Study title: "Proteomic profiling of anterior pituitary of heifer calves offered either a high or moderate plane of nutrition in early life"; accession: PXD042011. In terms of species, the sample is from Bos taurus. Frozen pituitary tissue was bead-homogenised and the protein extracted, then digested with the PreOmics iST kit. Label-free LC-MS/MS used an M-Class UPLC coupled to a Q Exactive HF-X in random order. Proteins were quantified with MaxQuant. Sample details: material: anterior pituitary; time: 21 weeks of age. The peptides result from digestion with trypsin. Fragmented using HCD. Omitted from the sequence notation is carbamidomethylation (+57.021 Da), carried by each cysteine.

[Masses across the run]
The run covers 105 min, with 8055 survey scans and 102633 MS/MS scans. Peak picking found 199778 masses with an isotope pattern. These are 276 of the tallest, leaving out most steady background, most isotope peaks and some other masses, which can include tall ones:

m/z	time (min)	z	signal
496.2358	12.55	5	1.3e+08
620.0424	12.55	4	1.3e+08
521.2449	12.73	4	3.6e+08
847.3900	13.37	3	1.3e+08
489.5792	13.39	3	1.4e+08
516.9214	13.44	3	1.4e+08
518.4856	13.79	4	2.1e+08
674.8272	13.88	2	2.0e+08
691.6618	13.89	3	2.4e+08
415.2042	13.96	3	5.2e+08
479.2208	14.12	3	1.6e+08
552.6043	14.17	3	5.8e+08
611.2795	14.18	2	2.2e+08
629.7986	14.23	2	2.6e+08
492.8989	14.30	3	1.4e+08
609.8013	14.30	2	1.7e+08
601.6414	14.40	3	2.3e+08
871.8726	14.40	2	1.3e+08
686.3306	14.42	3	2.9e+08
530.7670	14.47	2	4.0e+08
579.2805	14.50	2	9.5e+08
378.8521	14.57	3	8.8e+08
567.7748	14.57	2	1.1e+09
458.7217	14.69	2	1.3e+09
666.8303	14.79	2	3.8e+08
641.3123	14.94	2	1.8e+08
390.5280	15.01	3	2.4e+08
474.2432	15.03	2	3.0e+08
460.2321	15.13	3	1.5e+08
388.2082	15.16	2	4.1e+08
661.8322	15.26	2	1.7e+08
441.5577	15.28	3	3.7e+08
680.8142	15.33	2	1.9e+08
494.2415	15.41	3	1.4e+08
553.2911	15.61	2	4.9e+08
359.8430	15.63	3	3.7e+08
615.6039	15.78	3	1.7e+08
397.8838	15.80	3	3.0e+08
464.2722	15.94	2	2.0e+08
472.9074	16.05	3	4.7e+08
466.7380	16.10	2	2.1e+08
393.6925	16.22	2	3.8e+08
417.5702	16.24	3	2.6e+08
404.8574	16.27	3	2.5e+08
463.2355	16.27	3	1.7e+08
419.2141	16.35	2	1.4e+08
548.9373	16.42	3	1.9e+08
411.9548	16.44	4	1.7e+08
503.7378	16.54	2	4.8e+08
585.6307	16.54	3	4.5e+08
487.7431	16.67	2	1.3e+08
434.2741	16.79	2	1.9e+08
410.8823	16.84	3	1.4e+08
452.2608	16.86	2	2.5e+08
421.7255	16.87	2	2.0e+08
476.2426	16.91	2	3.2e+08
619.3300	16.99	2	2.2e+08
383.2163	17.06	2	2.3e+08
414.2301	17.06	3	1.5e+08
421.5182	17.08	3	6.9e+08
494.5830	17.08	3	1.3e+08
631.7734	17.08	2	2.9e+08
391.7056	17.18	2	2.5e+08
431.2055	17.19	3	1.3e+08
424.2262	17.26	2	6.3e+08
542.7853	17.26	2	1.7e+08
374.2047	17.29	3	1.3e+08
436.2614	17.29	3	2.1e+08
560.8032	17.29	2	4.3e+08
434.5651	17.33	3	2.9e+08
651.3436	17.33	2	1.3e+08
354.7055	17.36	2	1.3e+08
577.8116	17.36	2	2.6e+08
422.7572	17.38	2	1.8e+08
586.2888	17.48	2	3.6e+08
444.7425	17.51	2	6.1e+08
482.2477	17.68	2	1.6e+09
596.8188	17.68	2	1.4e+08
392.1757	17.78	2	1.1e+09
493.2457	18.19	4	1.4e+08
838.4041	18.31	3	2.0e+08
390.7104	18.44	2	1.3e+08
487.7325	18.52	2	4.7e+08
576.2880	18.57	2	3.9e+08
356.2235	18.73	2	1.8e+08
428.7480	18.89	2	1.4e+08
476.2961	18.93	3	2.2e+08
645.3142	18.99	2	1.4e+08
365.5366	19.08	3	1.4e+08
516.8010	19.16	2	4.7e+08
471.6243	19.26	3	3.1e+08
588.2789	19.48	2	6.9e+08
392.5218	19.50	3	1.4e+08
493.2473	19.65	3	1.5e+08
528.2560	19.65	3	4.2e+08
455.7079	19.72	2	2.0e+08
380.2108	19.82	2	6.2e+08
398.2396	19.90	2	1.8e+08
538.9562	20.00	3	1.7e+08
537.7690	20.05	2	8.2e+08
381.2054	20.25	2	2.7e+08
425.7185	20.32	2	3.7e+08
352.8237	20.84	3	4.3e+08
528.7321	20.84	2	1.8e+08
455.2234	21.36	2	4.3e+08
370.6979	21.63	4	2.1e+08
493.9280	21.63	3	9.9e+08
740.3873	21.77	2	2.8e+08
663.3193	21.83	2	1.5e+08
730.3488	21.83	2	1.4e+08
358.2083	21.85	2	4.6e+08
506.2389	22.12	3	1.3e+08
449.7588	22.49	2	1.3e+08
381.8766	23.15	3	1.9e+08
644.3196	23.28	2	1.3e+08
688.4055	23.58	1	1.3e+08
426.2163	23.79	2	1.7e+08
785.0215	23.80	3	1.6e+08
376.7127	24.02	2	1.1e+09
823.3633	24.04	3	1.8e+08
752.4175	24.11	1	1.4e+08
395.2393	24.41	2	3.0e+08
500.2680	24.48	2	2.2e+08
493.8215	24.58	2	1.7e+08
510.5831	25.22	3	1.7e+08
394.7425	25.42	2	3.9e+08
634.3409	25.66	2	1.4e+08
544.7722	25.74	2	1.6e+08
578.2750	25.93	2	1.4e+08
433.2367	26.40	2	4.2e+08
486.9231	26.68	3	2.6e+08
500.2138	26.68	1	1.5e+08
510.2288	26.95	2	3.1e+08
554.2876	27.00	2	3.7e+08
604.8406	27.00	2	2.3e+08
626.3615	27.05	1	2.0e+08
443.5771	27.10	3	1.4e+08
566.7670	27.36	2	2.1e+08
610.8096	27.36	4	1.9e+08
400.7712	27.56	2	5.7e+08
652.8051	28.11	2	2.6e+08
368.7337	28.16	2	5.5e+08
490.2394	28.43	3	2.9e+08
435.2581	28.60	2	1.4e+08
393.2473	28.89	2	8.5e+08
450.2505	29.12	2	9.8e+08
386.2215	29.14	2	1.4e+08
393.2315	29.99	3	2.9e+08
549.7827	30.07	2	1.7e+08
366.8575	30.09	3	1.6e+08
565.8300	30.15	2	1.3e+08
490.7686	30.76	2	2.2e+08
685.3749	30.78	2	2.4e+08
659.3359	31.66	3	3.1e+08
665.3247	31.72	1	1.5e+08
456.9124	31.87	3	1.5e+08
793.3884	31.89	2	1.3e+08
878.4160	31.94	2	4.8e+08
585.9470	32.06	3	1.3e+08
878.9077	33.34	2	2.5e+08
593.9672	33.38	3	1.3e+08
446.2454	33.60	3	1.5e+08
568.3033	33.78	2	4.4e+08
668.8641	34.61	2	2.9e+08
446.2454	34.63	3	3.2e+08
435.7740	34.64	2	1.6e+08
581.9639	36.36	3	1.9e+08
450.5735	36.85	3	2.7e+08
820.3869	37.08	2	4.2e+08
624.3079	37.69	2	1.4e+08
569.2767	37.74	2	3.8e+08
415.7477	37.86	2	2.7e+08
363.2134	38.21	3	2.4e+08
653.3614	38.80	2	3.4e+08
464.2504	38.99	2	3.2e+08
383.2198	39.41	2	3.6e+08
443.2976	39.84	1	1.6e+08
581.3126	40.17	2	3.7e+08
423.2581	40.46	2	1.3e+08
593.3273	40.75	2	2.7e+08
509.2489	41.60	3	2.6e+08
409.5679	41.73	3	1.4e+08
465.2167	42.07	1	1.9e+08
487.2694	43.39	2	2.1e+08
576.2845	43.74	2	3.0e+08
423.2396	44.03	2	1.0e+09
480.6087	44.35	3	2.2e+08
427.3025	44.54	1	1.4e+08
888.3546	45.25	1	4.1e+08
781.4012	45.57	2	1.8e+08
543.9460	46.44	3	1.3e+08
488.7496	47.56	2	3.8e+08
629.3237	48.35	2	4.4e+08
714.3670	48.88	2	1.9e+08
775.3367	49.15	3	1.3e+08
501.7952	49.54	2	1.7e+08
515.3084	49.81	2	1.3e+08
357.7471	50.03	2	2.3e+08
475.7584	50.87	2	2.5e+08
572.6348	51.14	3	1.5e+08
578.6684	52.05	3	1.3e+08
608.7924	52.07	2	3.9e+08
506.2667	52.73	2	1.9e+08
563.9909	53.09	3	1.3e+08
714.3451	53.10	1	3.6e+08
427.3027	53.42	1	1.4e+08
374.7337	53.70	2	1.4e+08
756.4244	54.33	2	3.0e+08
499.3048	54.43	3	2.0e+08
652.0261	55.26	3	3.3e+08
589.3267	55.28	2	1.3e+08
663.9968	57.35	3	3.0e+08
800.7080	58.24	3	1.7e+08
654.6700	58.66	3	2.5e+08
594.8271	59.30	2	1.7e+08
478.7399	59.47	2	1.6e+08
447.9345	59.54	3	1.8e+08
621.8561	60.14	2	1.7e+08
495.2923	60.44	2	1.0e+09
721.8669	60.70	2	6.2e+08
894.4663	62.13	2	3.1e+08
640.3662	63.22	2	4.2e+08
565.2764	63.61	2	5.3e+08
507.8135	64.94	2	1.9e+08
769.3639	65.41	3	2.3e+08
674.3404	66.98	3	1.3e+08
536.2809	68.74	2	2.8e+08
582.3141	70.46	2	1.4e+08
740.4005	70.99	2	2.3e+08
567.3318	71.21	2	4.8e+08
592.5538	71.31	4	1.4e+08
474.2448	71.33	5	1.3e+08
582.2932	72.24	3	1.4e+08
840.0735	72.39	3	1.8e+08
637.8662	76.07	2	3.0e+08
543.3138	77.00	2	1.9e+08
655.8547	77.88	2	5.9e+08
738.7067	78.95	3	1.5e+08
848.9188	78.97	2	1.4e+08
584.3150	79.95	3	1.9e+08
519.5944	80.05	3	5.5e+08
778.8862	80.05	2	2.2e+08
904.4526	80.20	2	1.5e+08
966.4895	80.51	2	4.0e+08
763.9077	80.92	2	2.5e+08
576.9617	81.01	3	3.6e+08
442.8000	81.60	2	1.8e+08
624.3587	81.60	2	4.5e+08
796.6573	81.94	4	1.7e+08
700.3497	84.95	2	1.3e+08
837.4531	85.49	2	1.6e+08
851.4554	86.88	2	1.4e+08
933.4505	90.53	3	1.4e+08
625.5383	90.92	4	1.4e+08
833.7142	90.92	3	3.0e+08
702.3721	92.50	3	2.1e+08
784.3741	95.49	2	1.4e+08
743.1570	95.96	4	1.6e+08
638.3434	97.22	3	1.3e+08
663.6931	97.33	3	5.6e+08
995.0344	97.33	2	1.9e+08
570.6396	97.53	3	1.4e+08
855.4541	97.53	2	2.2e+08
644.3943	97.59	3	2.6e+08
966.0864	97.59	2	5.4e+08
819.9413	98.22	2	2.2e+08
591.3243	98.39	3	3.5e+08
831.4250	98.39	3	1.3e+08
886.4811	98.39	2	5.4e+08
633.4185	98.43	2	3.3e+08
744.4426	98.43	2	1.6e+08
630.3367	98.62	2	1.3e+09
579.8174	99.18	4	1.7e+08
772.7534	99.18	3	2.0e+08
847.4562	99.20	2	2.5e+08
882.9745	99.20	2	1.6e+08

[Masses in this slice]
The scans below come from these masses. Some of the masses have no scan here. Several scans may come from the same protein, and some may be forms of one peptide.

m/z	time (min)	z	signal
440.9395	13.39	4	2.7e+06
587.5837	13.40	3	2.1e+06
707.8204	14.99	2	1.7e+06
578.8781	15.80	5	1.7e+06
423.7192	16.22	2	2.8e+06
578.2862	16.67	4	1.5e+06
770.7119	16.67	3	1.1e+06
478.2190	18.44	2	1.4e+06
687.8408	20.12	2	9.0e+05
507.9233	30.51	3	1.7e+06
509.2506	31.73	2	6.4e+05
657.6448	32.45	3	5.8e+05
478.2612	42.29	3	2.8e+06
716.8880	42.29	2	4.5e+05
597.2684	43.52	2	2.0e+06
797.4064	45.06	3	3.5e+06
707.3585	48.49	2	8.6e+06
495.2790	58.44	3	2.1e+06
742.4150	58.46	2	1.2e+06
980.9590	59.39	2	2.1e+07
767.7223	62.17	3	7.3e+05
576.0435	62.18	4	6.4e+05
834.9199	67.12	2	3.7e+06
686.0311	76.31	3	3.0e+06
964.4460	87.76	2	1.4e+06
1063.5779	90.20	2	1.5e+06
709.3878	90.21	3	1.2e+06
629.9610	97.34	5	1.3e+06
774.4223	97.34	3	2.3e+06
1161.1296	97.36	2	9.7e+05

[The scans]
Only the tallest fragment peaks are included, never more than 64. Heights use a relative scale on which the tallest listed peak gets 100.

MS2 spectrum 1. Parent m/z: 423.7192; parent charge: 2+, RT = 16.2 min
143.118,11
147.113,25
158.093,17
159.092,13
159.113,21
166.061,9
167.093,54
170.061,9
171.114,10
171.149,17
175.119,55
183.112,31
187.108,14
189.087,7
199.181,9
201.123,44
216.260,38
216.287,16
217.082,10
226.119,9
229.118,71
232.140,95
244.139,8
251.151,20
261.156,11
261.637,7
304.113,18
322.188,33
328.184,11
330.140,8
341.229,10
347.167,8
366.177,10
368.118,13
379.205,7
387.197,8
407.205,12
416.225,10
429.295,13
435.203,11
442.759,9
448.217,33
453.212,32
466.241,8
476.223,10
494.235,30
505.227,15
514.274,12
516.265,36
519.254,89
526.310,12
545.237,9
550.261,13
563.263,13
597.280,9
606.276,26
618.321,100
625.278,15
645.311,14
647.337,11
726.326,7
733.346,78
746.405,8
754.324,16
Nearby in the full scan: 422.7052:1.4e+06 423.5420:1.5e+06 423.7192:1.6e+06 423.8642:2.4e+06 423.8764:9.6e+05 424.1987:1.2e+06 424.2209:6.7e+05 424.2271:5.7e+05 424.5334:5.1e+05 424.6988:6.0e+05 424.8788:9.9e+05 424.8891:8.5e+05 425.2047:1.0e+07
Match: IDVATDGR
Certainty: high
Protein: CCA tRNA nucleotidyltransferase 1, mitochondrial (TRNT1, A0A3Q1MPE4)
Identified fragments: 175.119 -> y1+ +R, 232.140 -> y2+ +G, 347.167 -> y3+ +D, 448.217 -> y4+ +T, 519.254 -> y5+ +A, 618.321 -> y6+ +V, 733.346 -> y7+ +D, 229.118 -> b2+ +ID, 328.184 -> b3+ +V, 158.093 -> y1-NH3+, 330.140 -> y3-NH3+, 597.280 -> b6-H2O+, 201.123 -> a2+, 143.118 -> internal VA-CO, 171.114 -> internal VA, 189.087 -> internal TD-CO, 217.082 -> internal TD

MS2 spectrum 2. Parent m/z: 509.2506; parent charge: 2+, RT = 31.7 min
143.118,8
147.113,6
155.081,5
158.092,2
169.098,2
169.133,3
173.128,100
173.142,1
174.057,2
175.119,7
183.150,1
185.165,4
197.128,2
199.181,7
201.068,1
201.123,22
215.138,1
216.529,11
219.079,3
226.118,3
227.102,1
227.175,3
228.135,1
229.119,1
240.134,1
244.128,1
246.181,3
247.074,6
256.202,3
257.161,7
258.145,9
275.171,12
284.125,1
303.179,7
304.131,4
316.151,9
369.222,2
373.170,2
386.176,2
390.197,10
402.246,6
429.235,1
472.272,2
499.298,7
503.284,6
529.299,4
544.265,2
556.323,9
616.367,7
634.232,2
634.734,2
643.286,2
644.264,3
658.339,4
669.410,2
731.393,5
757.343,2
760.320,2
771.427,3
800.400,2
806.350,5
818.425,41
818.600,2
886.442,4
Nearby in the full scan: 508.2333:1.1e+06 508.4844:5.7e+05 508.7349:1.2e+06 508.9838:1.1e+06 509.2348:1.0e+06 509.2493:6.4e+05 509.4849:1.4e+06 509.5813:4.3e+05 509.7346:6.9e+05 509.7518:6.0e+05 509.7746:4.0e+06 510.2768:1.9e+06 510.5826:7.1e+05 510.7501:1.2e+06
Match: MDIEGPEVK
Certainty: fairly high
Protein: AHNAK nucleoprotein (AHNAK, A0A3Q1NE82)
Identified fragments: 147.113 -> y1+ +K, 246.181 -> y2+ +V, 472.272 -> y4+ +PE, 529.299 -> y5+ +G, 658.339 -> y6+ +E, 771.427 -> y7+ +I, 886.442 -> y8+ +D, 247.074 -> b2+ +MD, 643.286 -> b6+, 219.079 -> a2+

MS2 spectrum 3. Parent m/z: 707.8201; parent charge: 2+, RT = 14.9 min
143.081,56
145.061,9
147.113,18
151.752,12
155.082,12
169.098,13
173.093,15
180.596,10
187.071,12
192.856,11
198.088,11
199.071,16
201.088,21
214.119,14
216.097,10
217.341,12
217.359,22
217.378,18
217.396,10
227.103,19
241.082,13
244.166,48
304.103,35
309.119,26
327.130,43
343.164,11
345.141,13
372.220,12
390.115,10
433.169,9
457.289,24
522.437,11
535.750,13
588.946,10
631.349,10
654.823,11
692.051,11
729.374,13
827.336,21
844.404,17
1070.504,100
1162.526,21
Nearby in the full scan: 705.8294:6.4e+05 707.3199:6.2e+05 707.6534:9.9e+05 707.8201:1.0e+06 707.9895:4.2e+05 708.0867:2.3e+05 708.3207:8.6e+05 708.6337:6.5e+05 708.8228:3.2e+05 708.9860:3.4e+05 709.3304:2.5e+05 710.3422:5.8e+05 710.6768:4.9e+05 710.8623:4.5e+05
Match: ESQPEDEEVQPK
Certainty: high
Protein: Protein XRP2 (RP2, A7Z024)
Identified fragments: 147.113 -> y1+ +K, 244.166 -> y2+ +P, 372.220 -> y3+ +Q, 729.374 -> y6+ +EEV, 844.404 -> y7+ +D, 1070.504 -> y9+ +PE, 535.750 -> y9++, 345.141 -> b3+ +ESQ, 199.071 -> b2-H2O+, 327.130 -> b3-H2O+

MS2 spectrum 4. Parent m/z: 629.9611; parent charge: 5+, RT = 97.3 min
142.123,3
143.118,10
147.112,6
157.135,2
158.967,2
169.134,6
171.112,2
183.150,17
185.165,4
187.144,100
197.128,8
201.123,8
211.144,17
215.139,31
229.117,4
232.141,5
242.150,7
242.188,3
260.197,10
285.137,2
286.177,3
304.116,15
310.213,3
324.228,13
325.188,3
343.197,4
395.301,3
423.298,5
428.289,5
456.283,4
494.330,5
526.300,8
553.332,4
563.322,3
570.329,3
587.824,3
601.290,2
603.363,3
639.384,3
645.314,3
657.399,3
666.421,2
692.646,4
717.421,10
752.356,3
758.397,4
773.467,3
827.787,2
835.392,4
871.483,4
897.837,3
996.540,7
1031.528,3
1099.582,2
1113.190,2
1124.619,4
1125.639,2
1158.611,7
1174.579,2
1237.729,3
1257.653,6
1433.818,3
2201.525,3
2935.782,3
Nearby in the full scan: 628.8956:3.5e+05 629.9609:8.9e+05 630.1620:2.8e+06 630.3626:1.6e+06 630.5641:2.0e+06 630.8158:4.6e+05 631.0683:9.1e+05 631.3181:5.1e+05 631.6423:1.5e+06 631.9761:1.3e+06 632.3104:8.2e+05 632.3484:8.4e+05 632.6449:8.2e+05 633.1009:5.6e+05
Match: TLAGLPLLVAYKEDEVPVLKDELIHELK
Certainty: high
Protein: Eukaryotic translation initiation factor 5B (EIF5B, F1N6Y7)
Identified fragments: 147.112 -> y1+ +K, 260.197 -> y2+ +L, 526.300 -> y4+ +HE, 639.384 -> y5+ +I, 996.540 -> y8+ +DEL, 1124.619 -> y9+ +K, 1237.729 -> y10+ +L, 1433.818 -> y12+ +PV, 717.421 -> y12++, 215.139 -> b2+ +TL, 286.177 -> b3+ +A, 343.197 -> b4+ +G, 456.283 -> b5+ +L, 553.332 -> b6+ +P, 666.421 -> b7+ +L, 242.188 -> y2-H2O+, 197.128 -> b2-H2O+, 325.188 -> b4-H2O+, 187.144 -> a2+, 428.289 -> a5+, 143.118 -> internal GL-CO, 171.112 -> internal GL, 183.150 -> internal LP-CO, 201.123 -> internal EV-CO, 211.144 -> internal LP, 229.117 -> internal EV, 242.150 -> internal LAG, 310.213 -> internal PVL, 324.228 -> internal LPL, 423.298 -> internal PLLV, 494.330 -> internal PLLVA, 657.399 -> internal PLLVAY
Likely interfering peptide: VNFHFILFNNVDGHLYELDGR/4 at m/z 630.57, with 232.141 -> y2+, 645.314 -> b5+, 752.356 -> y6+, 758.397 -> b6+, 871.483 -> b7+

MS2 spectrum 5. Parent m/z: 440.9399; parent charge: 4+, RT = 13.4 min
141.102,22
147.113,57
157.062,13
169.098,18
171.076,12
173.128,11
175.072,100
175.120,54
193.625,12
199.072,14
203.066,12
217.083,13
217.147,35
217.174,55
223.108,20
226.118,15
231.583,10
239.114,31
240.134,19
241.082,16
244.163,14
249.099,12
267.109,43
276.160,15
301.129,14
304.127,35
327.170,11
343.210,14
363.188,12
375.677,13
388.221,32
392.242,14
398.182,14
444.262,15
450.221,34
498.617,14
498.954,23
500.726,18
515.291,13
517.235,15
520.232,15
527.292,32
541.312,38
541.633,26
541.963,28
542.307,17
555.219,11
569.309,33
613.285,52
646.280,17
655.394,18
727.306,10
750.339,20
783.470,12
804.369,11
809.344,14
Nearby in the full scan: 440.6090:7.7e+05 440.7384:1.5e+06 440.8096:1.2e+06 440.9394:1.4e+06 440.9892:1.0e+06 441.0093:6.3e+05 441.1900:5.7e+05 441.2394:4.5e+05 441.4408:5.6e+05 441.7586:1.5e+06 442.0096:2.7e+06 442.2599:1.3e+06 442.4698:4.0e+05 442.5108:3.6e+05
Match: DSGRSEESYHYSSEK
Certainty: high
Protein: Double-stranded RNA-specific adenosine deaminase (ADAR, A0AAA9S255)
Identified fragments: 147.113 -> y1+ +K, 276.160 -> y2+ +E, 363.188 -> y3+ +S, 450.221 -> y4+ +S, 613.285 -> y5+ +Y, 750.339 -> y6+ +H, 375.677 -> y6++, 500.726 -> y8++ +SY, 520.232 -> y13+++, 203.066 -> b2+ +DS, 398.182 -> b4-H2O+, 175.072 -> a2+
Likely interfering peptide: RVSPSKPASAPAVKPGSK/4 at m/z 441.76, with 343.210 -> b3+, 388.221 -> y4+, 527.292 -> b5+, 655.394 -> b6+, 783.470 -> y8+

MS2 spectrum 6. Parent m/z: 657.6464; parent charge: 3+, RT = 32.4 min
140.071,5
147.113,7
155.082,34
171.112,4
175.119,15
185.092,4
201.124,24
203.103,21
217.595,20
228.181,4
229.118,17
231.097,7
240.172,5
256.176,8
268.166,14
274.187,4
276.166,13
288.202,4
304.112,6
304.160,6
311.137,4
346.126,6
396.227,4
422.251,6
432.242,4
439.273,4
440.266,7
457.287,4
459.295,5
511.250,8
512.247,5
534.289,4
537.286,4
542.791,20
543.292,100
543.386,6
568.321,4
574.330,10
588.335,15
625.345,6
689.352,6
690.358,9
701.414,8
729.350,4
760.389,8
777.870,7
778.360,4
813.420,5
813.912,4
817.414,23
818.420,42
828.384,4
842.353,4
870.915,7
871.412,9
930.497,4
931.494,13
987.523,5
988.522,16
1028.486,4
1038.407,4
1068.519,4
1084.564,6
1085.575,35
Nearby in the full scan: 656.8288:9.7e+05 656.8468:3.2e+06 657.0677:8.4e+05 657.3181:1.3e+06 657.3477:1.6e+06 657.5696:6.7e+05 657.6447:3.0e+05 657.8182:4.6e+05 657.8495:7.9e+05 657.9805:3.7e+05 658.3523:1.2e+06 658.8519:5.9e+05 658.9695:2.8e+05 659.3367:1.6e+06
Match: TEDAEAQREQLYFQSR
Certainty: fairly high
Protein: UPF0449 protein C19orf25 homolog (Q1LZF3)
Identified fragments: 175.119 -> y1+ +R, 537.286 -> y4+ +FQS, 813.420 -> y6+ +LY, 870.915 -> y14++, 231.097 -> b2+ +TE, 346.126 -> b3+ +D, 203.103 -> a2+, 871.412 -> y14++ 13C

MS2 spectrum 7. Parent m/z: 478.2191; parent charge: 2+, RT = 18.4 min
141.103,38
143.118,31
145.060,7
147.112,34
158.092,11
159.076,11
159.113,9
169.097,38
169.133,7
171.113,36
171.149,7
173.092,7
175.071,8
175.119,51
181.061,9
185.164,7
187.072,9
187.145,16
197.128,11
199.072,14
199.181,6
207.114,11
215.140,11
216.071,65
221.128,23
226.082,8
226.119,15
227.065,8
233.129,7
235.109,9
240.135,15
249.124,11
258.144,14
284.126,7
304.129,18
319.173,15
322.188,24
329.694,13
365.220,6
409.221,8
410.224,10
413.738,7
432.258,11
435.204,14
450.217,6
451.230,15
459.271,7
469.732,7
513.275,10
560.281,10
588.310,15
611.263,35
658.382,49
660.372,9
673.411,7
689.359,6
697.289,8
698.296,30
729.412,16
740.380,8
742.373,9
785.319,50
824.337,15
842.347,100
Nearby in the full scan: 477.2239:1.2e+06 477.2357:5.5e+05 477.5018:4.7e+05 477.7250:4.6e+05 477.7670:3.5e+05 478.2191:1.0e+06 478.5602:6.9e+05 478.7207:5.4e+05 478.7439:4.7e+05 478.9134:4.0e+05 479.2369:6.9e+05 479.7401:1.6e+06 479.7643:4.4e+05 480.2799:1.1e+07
Match: LGSSCEFR
Certainty: high
Protein: Double-stranded RNA-specific adenosine deaminase (ADAR, A0AAA9S255)
Identified fragments: 175.119 -> y1+ +R, 322.188 -> y2+ +F, 451.230 -> y3+ +E, 611.263 -> y4+ +C, 698.296 -> y5+ +S, 785.319 -> y6+ +S, 842.347 -> y7+ +G, 171.113 -> b2+ +LG, 258.144 -> b3+ +S, 158.092 -> y1-NH3+, 824.337 -> y7-H2O+, 240.135 -> b3-H2O+, 143.118 -> a2+

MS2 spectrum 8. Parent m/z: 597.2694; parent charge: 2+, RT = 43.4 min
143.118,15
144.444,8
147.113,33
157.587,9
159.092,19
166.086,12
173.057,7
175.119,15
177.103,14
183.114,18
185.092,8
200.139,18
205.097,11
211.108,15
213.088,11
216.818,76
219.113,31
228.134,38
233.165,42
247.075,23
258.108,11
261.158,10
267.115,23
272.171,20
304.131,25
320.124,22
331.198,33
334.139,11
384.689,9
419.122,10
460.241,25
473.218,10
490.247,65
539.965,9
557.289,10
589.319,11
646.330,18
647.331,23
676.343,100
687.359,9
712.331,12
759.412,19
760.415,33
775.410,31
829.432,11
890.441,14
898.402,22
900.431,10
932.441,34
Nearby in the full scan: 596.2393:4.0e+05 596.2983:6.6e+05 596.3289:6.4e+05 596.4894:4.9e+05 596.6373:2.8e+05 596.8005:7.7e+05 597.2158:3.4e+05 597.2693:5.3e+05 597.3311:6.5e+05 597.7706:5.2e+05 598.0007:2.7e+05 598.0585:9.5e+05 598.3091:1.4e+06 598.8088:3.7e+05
Match: GDMDVSVPSMR
Certainty: high
Protein: AHNAK nucleoprotein (AHNAK, A0A3Q1NE82)
Identified fragments: 175.119 -> y1+ +R, 490.247 -> y4+ +PSM, 589.319 -> y5+ +V, 676.343 -> y6+ +S, 775.410 -> y7+ +V, 890.441 -> y8+ +D, 173.057 -> b2+ +GD, 419.122 -> b4+ +MD, 473.218 -> y4-NH3+

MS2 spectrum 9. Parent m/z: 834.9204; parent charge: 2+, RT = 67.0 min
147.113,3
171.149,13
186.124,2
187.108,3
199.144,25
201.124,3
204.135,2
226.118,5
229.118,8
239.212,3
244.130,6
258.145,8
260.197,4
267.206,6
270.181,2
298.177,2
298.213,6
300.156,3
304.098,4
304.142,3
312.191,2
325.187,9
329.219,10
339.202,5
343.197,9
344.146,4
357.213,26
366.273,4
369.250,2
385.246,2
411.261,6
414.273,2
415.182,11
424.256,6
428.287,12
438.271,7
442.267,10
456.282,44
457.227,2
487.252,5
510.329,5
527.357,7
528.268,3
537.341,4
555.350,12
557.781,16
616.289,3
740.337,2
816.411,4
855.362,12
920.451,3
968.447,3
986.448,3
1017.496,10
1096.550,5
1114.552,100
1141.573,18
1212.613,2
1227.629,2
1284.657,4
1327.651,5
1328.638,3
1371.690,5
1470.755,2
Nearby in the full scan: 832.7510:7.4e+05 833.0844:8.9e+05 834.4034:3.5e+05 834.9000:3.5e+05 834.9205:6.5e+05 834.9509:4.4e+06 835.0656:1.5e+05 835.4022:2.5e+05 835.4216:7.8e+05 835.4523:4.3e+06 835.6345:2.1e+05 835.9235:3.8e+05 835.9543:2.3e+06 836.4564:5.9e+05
Match: LDIDAPDISIEGPEGK
Certainty: fairly high
Protein: AHNAK nucleoprotein (AHNAK, A0A3Q1NE82)
Identified fragments: 147.113 -> y1+ +K, 204.135 -> y2+ +G, 487.252 -> y5+ +GPE, 616.289 -> y6+ +E, 816.411 -> y8+ +SI, 1141.573 -> y11+ +PDI, 1212.613 -> y12+ +A, 1327.651 -> y13+ +D, 229.118 -> b2+ +LD, 457.227 -> b4+ +ID, 528.268 -> b5+ +A, 186.124 -> y2-H2O+, 187.108 -> y2-NH3+, 201.124 -> a2+
Likely interfering peptide: VVVSGLPPSGSWQDLK/2 at m/z 834.95, with 199.144 -> b2+, 260.197 -> y2+, 298.213 -> b3+, 385.246 -> b4+, 442.267 -> b5+, 555.350 -> b6+, 920.451 -> y8+, 1017.496 -> y9+, 1114.552 -> y10+, 1284.657 -> y12+, 1371.690 -> y13+, 1470.755 -> y14+

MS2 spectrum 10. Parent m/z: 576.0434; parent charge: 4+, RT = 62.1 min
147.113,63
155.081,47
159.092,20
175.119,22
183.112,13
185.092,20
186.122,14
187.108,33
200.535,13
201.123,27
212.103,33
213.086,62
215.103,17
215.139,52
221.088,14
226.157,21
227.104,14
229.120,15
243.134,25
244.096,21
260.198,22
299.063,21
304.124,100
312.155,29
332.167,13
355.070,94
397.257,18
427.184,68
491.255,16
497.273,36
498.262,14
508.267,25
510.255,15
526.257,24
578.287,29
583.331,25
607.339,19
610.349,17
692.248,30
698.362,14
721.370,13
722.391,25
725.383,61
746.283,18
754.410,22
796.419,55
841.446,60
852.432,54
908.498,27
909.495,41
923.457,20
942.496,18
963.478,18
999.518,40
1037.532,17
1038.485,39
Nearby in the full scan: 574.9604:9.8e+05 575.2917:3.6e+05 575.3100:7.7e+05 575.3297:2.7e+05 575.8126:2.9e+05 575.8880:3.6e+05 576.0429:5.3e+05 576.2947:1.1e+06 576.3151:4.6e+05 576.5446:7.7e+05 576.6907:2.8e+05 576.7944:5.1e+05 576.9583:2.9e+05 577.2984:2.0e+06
Match: GPKVDIDAPDVDVQGPDWHLK
Certainty: high
Protein: AHNAK nucleoprotein (AHNAK, A0A3Q1NE82)
Identified fragments: 147.113 -> y1+ +K, 260.198 -> y2+ +L, 397.257 -> y3+ +H, 583.331 -> y4+ +W, 698.362 -> y5+ +D, 852.432 -> y7+ +GP, 526.257 -> y14+++, 155.081 -> b2+ +GP, 497.273 -> b5+ +KVD, 610.349 -> b6+ +I, 725.383 -> b7+ +D, 796.419 -> b8+ +A, 963.478 -> y8-NH3+, 183.112 -> b4-NH3++, 312.155 -> internal PDV, 427.184 -> internal PDVD, 159.092 -> imm W

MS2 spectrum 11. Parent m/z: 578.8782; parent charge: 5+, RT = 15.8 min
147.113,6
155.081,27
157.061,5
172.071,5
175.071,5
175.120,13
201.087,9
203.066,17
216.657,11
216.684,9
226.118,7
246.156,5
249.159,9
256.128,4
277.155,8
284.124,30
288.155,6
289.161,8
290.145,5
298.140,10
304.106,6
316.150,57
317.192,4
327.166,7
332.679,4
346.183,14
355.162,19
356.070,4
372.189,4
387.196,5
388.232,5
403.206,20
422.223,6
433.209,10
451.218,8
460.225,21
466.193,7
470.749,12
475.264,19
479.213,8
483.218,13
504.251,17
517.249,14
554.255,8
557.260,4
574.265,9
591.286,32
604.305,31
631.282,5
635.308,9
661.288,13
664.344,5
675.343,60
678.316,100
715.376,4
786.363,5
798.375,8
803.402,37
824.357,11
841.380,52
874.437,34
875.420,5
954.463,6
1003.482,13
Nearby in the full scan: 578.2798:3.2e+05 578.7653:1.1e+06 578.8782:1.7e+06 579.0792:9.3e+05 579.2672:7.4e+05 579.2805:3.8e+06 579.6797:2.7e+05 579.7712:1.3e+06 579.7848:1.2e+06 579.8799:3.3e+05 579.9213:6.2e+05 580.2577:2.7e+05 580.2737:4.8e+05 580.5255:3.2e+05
Match: RAHTPTPGIYMGRPTHSGGGGGGGGGGGGGGGR
Certainty: fairly high
Protein: Transformer-2 protein homolog alpha (TRA2A, Q2KJ71)
Identified fragments: 175.120 -> y1+ +R, 289.161 -> y3+ +GG, 346.183 -> y4+ +G, 403.206 -> y5+ +G, 460.225 -> y6+ +G, 517.249 -> y7+ +G, 574.265 -> y8+ +G, 631.282 -> y9+ +G, 316.150 -> y9++, 664.344 -> b6+, 332.679 -> b6++, 604.305 -> b11-H2O++, 172.071 -> internal GGG, 256.128 -> internal TPG
Likely interfering peptide: GPEAQAESAAAR/2 at m/z 579.28, with 155.081 -> b2+, 246.156 -> y2+, 284.124 -> b3+, 317.192 -> y3+, 355.162 -> b4+, 388.232 -> y4+, 475.264 -> y5+, 483.218 -> b5+, 554.255 -> b6+, 675.343 -> y7+, 803.402 -> y8+, 874.437 -> y9+, 1003.482 -> y10+

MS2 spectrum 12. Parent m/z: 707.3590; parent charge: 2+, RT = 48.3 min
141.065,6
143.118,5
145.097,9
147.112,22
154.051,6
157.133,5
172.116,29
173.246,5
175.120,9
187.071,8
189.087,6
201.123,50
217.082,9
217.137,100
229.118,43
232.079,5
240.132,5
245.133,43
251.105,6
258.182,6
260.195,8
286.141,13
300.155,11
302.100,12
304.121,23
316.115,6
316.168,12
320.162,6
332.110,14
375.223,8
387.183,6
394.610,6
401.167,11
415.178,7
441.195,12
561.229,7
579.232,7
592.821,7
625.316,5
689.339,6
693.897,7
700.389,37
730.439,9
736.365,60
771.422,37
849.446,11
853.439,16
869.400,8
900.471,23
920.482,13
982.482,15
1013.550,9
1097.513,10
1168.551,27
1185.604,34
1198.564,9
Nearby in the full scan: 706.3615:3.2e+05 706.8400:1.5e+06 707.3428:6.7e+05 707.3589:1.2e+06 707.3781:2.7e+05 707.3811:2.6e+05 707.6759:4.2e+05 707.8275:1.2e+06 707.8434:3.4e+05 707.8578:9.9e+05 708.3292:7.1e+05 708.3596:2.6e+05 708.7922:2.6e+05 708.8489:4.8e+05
Match: VEGDLEAPEVDIK
Certainty: high
Protein: AHNAK nucleoprotein (AHNAK, A0A3Q1NE82)
Identified fragments: 147.112 -> y1+ +K, 260.195 -> y2+ +I, 375.223 -> y3+ +D, 700.389 -> y6+ +PEV, 771.422 -> y7+ +A, 900.471 -> y8+ +E, 1013.550 -> y9+ +L, 1185.604 -> y11+ +GD, 229.118 -> b2+ +VE, 286.141 -> b3+ +G, 401.167 -> b4+ +D, 1168.551 -> y11-NH3+, 201.123 -> a2+, 302.100 -> internal EGD, 441.195 -> internal PEVD

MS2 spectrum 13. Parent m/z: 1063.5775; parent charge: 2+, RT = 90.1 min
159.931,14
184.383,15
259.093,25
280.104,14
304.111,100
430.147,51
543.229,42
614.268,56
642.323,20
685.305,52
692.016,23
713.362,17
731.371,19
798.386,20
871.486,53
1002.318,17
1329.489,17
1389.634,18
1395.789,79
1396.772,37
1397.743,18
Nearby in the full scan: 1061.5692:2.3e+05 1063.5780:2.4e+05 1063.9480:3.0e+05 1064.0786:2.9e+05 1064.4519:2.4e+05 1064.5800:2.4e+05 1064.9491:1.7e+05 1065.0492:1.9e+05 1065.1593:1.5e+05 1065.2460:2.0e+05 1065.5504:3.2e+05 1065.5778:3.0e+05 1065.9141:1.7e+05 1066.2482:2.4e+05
Match: APSFGISAPQVSIPDVNVSLK
Certainty: low
Protein: AHNAK nucleoprotein (AHNAK, A0A3Q1NE82), if the peptide is right
Identified fragments: 871.486 -> y8+, 1395.789 -> y13+, 731.371 -> b8+, 642.323 -> b7-H2O+, 713.362 -> b8-H2O+

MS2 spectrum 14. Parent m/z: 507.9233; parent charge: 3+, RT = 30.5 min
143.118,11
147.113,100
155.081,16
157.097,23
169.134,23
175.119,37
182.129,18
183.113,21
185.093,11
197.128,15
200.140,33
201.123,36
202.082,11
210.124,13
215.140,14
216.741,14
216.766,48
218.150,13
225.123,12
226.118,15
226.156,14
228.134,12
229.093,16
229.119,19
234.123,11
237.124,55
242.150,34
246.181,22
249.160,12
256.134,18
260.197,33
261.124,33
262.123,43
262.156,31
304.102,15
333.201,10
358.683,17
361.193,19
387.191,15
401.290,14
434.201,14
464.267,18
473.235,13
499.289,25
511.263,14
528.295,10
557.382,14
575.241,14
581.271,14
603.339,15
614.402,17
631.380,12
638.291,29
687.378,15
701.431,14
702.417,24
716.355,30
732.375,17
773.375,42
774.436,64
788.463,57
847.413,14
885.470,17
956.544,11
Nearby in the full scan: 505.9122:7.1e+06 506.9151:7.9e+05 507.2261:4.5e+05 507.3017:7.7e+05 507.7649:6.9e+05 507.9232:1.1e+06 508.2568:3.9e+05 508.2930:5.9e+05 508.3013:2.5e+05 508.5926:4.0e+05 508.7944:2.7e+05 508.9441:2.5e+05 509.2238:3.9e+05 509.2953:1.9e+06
Match: KRQDFDEDDILK
Certainty: high
Protein: Eukaryotic translation initiation factor 5B (EIF5B, F1N6Y7)
Identified fragments: 147.113 -> y1+ +K, 260.197 -> y2+ +L, 603.339 -> y5+ +DDI, 732.375 -> y6+ +E, 847.413 -> y7+ +D, 528.295 -> b4+, 575.241 -> b9++, 511.263 -> b4-NH3+, 256.134 -> b4-NH3++
Likely interfering peptide: GGNFGFGDSR/2 at m/z 507.23, with 175.119 -> y1+, 229.093 -> b3+, 434.201 -> y4+, 581.271 -> y5+, 638.291 -> y6+

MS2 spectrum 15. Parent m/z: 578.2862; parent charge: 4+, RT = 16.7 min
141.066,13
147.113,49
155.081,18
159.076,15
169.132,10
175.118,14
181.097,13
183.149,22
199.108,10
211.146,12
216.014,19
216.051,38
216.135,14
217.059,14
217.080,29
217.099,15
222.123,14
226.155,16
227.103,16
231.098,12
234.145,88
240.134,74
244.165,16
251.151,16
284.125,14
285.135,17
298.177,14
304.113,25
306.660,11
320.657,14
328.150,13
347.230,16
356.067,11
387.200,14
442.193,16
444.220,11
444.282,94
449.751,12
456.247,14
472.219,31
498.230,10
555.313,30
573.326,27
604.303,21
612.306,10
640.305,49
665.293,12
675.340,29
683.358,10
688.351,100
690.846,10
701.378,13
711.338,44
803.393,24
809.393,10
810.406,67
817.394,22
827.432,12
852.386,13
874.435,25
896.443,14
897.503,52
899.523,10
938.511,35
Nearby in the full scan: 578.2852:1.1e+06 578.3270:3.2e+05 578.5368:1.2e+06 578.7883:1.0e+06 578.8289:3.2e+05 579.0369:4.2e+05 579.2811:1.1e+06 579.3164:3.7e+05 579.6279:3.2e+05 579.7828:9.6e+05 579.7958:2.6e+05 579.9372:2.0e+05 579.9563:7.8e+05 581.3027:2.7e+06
Match: ADREPAAVKPTENNEDEPISK
Certainty: high
Protein: Eukaryotic translation initiation factor 5B (EIF5B, F1N6Y7)
Identified fragments: 147.113 -> y1+ +K, 234.145 -> y2+ +S, 347.230 -> y3+ +I, 444.282 -> y4+ +P, 573.326 -> y5+ +E, 688.351 -> y6+ +D, 817.394 -> y7+ +E, 472.219 -> b4+, 285.135 -> b5++ +P, 640.305 -> b6+ +A, 320.657 -> b6++, 711.338 -> b7+ +A, 810.406 -> b8+ +V, 938.511 -> b9+ +K, 216.135 -> y2-H2O+, 555.313 -> y5-H2O+, 159.076 -> a2+, 444.220 -> a4+, 181.097 -> internal PT-H2O, 183.149 -> internal PI-CO, 199.108 -> internal PT, 211.146 -> internal PI, 226.155 -> internal KP, 227.103 -> internal EP, 231.098 -> internal TE, 240.134 -> internal PAA, 298.177 -> internal PIS, 328.150 -> internal PTE, 442.193 -> internal PTEN, 456.247 -> internal KPTE, 498.230 -> internal DREP

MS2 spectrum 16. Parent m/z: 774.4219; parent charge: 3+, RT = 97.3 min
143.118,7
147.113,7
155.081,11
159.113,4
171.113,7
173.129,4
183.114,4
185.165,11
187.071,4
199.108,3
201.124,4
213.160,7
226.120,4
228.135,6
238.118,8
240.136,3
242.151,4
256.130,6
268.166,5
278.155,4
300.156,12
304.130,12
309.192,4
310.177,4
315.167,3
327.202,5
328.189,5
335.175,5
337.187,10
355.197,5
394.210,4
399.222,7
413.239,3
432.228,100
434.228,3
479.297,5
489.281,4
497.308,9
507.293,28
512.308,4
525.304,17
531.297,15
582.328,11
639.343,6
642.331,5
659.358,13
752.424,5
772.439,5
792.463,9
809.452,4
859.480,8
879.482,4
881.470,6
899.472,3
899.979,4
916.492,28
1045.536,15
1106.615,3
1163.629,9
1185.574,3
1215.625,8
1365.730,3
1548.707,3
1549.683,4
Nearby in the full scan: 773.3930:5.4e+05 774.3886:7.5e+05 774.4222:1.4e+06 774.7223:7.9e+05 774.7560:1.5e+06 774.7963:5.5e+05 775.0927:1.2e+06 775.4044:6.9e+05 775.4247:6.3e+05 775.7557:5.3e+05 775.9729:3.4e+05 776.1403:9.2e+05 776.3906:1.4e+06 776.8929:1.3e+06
Match: GPTVGLPGISVQGLEGSLQVPGMK
Certainty: high
Protein: AHNAK nucleoprotein (AHNAK, A0A3Q1NE82)
Identified fragments: 147.113 -> y1+ +K, 278.155 -> y2+ +M, 335.175 -> y3+ +G, 432.228 -> y4+ +P, 531.297 -> y5+ +V, 659.358 -> y6+ +Q, 772.439 -> y7+ +L, 859.480 -> y8+ +S, 916.492 -> y9+ +G, 1045.536 -> y10+ +E, 1215.625 -> y12+ +GL, 155.081 -> b2+ +GP, 256.130 -> b3+ +T, 355.197 -> b4+ +V, 525.304 -> b6+ +GL, 792.463 -> b9+ +PGI, 879.482 -> b10+ +S, 1106.615 -> b12+ +VQ, 1163.629 -> b13+ +G, 642.331 -> y6-NH3+, 899.472 -> y9-NH3+, 238.118 -> b3-H2O+, 337.187 -> b4-H2O+, 394.210 -> b5-H2O+, 507.293 -> b6-H2O+, 228.135 -> a3+, 327.202 -> a4+, 497.308 -> a6+, 143.118 -> internal GL-CO, 171.113 -> internal GL, 173.129 -> internal TV-CO, 183.114 -> internal TV-H2O, 187.071 -> internal EG, 199.108 -> internal PT, 201.124 -> internal TV, 242.151 -> internal LQ, 268.166 -> internal GLP, 300.156 -> internal GLE, 315.167 -> internal SVQ, 582.328 -> internal PGISVQ

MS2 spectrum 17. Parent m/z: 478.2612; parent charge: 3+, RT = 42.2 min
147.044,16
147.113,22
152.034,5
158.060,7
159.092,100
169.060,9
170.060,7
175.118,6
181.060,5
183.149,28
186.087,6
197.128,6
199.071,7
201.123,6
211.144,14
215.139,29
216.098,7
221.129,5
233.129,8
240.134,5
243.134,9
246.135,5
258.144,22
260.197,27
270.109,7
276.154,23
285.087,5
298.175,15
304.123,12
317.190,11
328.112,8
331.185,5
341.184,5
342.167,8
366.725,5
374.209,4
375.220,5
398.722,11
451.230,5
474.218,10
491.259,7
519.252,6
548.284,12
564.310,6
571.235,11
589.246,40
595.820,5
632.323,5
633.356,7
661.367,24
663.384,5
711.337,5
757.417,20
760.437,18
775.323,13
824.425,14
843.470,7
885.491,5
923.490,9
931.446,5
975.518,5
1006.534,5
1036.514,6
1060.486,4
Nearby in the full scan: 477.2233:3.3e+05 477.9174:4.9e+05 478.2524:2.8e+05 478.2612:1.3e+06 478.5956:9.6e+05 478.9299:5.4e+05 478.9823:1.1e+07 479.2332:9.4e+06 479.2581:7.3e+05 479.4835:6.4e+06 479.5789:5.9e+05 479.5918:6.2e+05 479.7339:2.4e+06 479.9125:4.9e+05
Match: IEGTFKGPEVDLK
Certainty: high
Protein: AHNAK nucleoprotein (AHNAK, A0A3Q1NE82)
Identified fragments: 147.113 -> y1+ +K, 260.197 -> y2+ +L, 375.220 -> y3+ +D, 757.417 -> y7+, 885.491 -> y8+ +K, 595.820 -> y11++ +GTF, 243.134 -> b2+ +IE, 215.139 -> a2+

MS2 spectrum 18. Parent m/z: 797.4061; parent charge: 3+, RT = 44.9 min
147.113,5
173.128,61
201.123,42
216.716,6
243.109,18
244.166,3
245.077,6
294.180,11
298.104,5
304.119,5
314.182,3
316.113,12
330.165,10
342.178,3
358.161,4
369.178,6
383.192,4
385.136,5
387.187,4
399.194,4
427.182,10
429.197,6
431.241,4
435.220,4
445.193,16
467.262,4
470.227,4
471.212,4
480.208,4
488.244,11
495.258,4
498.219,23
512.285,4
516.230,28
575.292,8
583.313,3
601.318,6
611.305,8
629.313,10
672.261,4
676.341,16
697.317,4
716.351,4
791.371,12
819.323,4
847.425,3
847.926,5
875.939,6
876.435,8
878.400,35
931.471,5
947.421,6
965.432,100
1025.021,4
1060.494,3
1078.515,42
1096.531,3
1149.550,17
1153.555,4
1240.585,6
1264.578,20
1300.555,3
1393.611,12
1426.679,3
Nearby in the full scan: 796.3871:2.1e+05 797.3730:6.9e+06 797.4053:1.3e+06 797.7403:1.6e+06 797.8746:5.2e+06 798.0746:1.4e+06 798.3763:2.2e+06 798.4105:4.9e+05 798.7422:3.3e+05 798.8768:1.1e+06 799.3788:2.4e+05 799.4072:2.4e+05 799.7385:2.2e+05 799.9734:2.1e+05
Match: GGQVGLQGPGLSVSGPQGHLESGSGK
Certainty: fairly high
Protein: AHNAK nucleoprotein (AHNAK, A0A3Q1NE82)
Identified fragments: 147.113 -> y1+ +K, 435.220 -> y5+, 1096.531 -> y11+, 1153.555 -> y12+ +G, 1240.585 -> y13+ +S, 1426.679 -> y15+ +SV, 847.425 -> y18++ +PGL, 875.939 -> y19++ +G, 1025.021 -> y22++ +GLQ, 243.109 -> b3+ +GGQ, 342.178 -> b4+ +V, 399.194 -> b5+ +G, 512.285 -> b6+ +L, 1078.515 -> y11-H2O+, 931.471 -> y20-NH3++, 495.258 -> b6-NH3+, 314.182 -> a4+, 847.926 -> y18++ 13C, 876.435 -> y19++ 13C
Likely interfering peptide: SLEDALSSDTSGHFK/2 at m/z 797.37, with 201.123 -> b2+, 294.180 -> y2+, 330.165 -> b3+, 431.241 -> y3+, 445.193 -> b4+, 516.230 -> b5+, 575.292 -> y5+, 629.313 -> b6+, 676.341 -> y6+, 791.371 -> y7+, 878.400 -> y8+, 965.432 -> y9+, 1149.550 -> y11+, 1264.578 -> y12+

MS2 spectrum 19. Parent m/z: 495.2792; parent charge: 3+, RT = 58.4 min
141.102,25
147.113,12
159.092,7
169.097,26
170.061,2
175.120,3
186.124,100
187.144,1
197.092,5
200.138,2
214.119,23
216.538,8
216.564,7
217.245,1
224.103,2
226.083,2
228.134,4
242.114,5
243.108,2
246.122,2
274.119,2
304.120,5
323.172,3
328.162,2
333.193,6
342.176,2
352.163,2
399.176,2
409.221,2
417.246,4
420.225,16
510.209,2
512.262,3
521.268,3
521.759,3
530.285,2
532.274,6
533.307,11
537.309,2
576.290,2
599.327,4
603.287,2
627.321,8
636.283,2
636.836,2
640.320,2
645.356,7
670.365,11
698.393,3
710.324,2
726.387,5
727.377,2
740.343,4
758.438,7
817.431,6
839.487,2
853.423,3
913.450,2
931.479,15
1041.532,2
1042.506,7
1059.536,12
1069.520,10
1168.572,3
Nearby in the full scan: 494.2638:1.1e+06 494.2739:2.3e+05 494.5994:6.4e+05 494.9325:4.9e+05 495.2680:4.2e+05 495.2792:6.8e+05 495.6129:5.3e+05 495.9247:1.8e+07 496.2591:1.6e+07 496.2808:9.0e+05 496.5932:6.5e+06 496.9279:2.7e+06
Match: ARDVNAVLIDLER
Certainty: fairly high
Protein: Double-stranded RNA-specific adenosine deaminase (ADAR, A0AAA9S255)
Identified fragments: 175.120 -> y1+ +R, 417.246 -> y3+ +LE, 532.274 -> y4+ +D, 645.356 -> y5+ +I, 758.438 -> y6+ +L, 627.321 -> b6+, 726.387 -> b7+ +V, 839.487 -> b8+ +L, 698.393 -> y12-NH3++, 599.327 -> a6+
Likely interfering peptide: NVNVQNFHISWK/3 at m/z 495.92, with 147.113 -> y1+, 214.119 -> b2+, 328.162 -> b3+, 333.193 -> y2+, 420.225 -> y3+, 533.307 -> y4+, 670.365 -> y5+, 817.431 -> y6+, 931.479 -> y7+, 1059.536 -> y8+

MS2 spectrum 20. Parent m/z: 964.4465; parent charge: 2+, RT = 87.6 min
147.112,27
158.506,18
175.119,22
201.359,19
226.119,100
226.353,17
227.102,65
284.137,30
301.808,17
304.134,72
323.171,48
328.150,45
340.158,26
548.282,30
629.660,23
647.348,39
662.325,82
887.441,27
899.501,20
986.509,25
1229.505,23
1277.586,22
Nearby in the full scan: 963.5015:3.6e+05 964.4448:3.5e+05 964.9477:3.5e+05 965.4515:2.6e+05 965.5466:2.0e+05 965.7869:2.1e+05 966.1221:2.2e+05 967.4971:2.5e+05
Match: not identified

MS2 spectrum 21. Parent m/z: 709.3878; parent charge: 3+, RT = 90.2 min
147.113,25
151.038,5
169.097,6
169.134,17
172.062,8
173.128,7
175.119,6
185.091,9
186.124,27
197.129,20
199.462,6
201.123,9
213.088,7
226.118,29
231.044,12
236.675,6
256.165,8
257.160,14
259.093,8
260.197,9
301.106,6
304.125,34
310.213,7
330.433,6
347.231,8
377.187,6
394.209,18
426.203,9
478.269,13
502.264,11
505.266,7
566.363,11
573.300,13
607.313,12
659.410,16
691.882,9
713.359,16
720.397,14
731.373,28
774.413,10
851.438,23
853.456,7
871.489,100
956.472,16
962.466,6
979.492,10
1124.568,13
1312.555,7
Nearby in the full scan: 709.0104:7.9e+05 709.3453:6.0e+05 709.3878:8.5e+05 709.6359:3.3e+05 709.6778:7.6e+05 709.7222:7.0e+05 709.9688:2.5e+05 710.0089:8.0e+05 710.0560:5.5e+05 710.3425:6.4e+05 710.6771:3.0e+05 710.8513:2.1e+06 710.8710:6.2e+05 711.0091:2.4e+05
Match: APSFGISAPQVSIPDVNVSLK
Certainty: fairly high
Protein: AHNAK nucleoprotein (AHNAK, A0A3Q1NE82)
Identified fragments: 147.113 -> y1+ +K, 260.197 -> y2+ +L, 347.231 -> y3+ +S, 659.410 -> y6+ +VNV, 871.489 -> y8+ +PD, 169.097 -> b2+ +AP, 573.300 -> b6+, 731.373 -> b8+ +SA, 713.359 -> b8-H2O+, 1124.568 -> b12-H2O+, 502.264 -> internal PSFGI

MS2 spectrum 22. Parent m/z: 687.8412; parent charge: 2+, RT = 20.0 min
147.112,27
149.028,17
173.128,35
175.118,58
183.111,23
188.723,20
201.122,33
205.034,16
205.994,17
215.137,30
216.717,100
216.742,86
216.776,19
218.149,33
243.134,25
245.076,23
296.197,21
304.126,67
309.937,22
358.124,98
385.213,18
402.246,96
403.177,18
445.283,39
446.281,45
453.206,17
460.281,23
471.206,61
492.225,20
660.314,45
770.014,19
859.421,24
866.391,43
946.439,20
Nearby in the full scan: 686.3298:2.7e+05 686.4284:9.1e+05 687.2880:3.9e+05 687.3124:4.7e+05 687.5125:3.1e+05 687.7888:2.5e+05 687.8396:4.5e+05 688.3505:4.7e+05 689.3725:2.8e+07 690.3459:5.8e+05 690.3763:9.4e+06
Match: VTLDSGAAPASEEK
Certainty: fairly high
Protein: Eukaryotic translation initiation factor 5B (EIF5B, F1N6Y7)
Identified fragments: 147.112 -> y1+ +K, 492.225 -> y4+ +SEE, 660.314 -> y6+ +PA, 946.439 -> y10+, 201.122 -> b2+ +VT, 183.111 -> b2-H2O+, 296.197 -> b3-H2O+, 173.128 -> a2+

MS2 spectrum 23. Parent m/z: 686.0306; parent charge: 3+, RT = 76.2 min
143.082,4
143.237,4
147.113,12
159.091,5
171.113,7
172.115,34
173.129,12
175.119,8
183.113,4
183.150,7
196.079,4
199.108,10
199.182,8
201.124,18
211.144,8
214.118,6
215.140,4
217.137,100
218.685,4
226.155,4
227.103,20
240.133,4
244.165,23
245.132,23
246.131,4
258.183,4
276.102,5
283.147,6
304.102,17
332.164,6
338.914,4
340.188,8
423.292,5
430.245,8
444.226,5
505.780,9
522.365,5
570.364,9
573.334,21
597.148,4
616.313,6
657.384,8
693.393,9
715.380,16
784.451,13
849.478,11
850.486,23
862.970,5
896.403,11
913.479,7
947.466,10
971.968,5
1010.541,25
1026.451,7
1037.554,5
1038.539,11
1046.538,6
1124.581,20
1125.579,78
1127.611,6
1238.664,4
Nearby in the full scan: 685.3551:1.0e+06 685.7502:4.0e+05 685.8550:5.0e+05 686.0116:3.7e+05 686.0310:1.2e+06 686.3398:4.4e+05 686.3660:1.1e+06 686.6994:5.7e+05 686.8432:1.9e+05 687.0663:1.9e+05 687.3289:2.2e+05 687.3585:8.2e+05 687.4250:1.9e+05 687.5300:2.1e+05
Match: ISMPGFKGEVPEVDVNLPK
Certainty: high
Protein: AHNAK nucleoprotein (AHNAK, A0A3Q1NE82)
Identified fragments: 147.113 -> y1+ +K, 244.165 -> y2+ +P, 570.364 -> y5+ +VNL, 784.451 -> y7+ +VD, 505.780 -> y9++ +PE, 1238.664 -> y11+ +EV, 862.970 -> y16++, 201.124 -> b2+ +IS, 332.164 -> b3+ +M, 947.466 -> b9+, 1046.538 -> b10+ +V, 226.155 -> y2-H2O+, 183.113 -> b2-H2O+, 1125.579 -> b11-H2O+, 173.129 -> a2+, 430.245 -> internal PGFK, 616.313 -> internal PGFKGE

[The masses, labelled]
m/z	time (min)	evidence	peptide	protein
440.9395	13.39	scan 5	DSGRSEESYHYSSEK	ADAR
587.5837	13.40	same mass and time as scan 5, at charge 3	DSGRSEESYHYSSEK	ADAR
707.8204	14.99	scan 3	ESQPEDEEVQPK	RP2
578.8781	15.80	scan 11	RAHTPTPGIYMGRPTHSGGGGGGGGGGGGGGGR	TRA2A
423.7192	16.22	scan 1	IDVATDGR	TRNT1
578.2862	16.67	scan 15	ADREPAAVKPTENNEDEPISK	EIF5B
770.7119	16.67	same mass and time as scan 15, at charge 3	ADREPAAVKPTENNEDEPISK	EIF5B
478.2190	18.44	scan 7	LGSSCEFR	ADAR
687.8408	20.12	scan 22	VTLDSGAAPASEEK	EIF5B
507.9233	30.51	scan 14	KRQDFDEDDILK	EIF5B
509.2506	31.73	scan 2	MDIEGPEVK	AHNAK
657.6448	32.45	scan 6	TEDAEAQREQLYFQSR	UPF0449 protein C19orf25 homolog (Q1LZF3)
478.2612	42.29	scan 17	IEGTFKGPEVDLK	AHNAK
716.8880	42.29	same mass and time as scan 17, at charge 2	IEGTFKGPEVDLK	AHNAK
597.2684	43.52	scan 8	GDMDVSVPSMR	AHNAK
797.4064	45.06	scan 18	GGQVGLQGPGLSVSGPQGHLESGSGK	AHNAK
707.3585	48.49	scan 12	VEGDLEAPEVDIK	AHNAK
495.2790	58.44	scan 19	ARDVNAVLIDLER	ADAR
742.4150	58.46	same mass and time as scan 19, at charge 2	ARDVNAVLIDLER	ADAR
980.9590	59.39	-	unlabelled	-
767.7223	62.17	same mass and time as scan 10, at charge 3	GPKVDIDAPDVDVQGPDWHLK	AHNAK
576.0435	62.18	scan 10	GPKVDIDAPDVDVQGPDWHLK	AHNAK
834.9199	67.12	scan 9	LDIDAPDISIEGPEGK	AHNAK
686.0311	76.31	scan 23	ISMPGFKGEVPEVDVNLPK	AHNAK
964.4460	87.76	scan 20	unlabelled	-
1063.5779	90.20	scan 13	APSFGISAPQVSIPDVNVSLK (uncertain)	AHNAK, if the peptide is right
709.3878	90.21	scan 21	APSFGISAPQVSIPDVNVSLK	AHNAK
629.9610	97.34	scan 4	TLAGLPLLVAYKEDEVPVLKDELIHELK	EIF5B
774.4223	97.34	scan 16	GPTVGLPGISVQGLEGSLQVPGMK	AHNAK
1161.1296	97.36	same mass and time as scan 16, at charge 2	GPTVGLPGISVQGLEGSLQVPGMK	AHNAK

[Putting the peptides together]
- Scans 2, 8, 9, 10, 12, 16, 17, 18, 21 and 23: 10 peptides of AHNAK nucleoprotein (AHNAK, A0A3Q1NE82). These scans cover residues 2528-2540, 2954-2972, 3306-3314, 3653-3673, 4168-4183, 4616-4628, 4928-4948, 5055-5065, 5225-5248 and 5380-5405 of its 5640 residues. Scan 13 may belong here too.
- Scans 4, 14, 15 and 22: 4 peptides of Eukaryotic translation initiation factor 5B (EIF5B, F1N6Y7). These scans cover residues 49-60, 74-94, 286-299 and 940-967 of its 1223 residues.
- Scans 5, 7 and 19: 3 peptides of Double-stranded RNA-specific adenosine deaminase (ADAR, A0AAA9S255). These scans cover residues 351-363, 602-616 and 651-658 of its 1251 residues.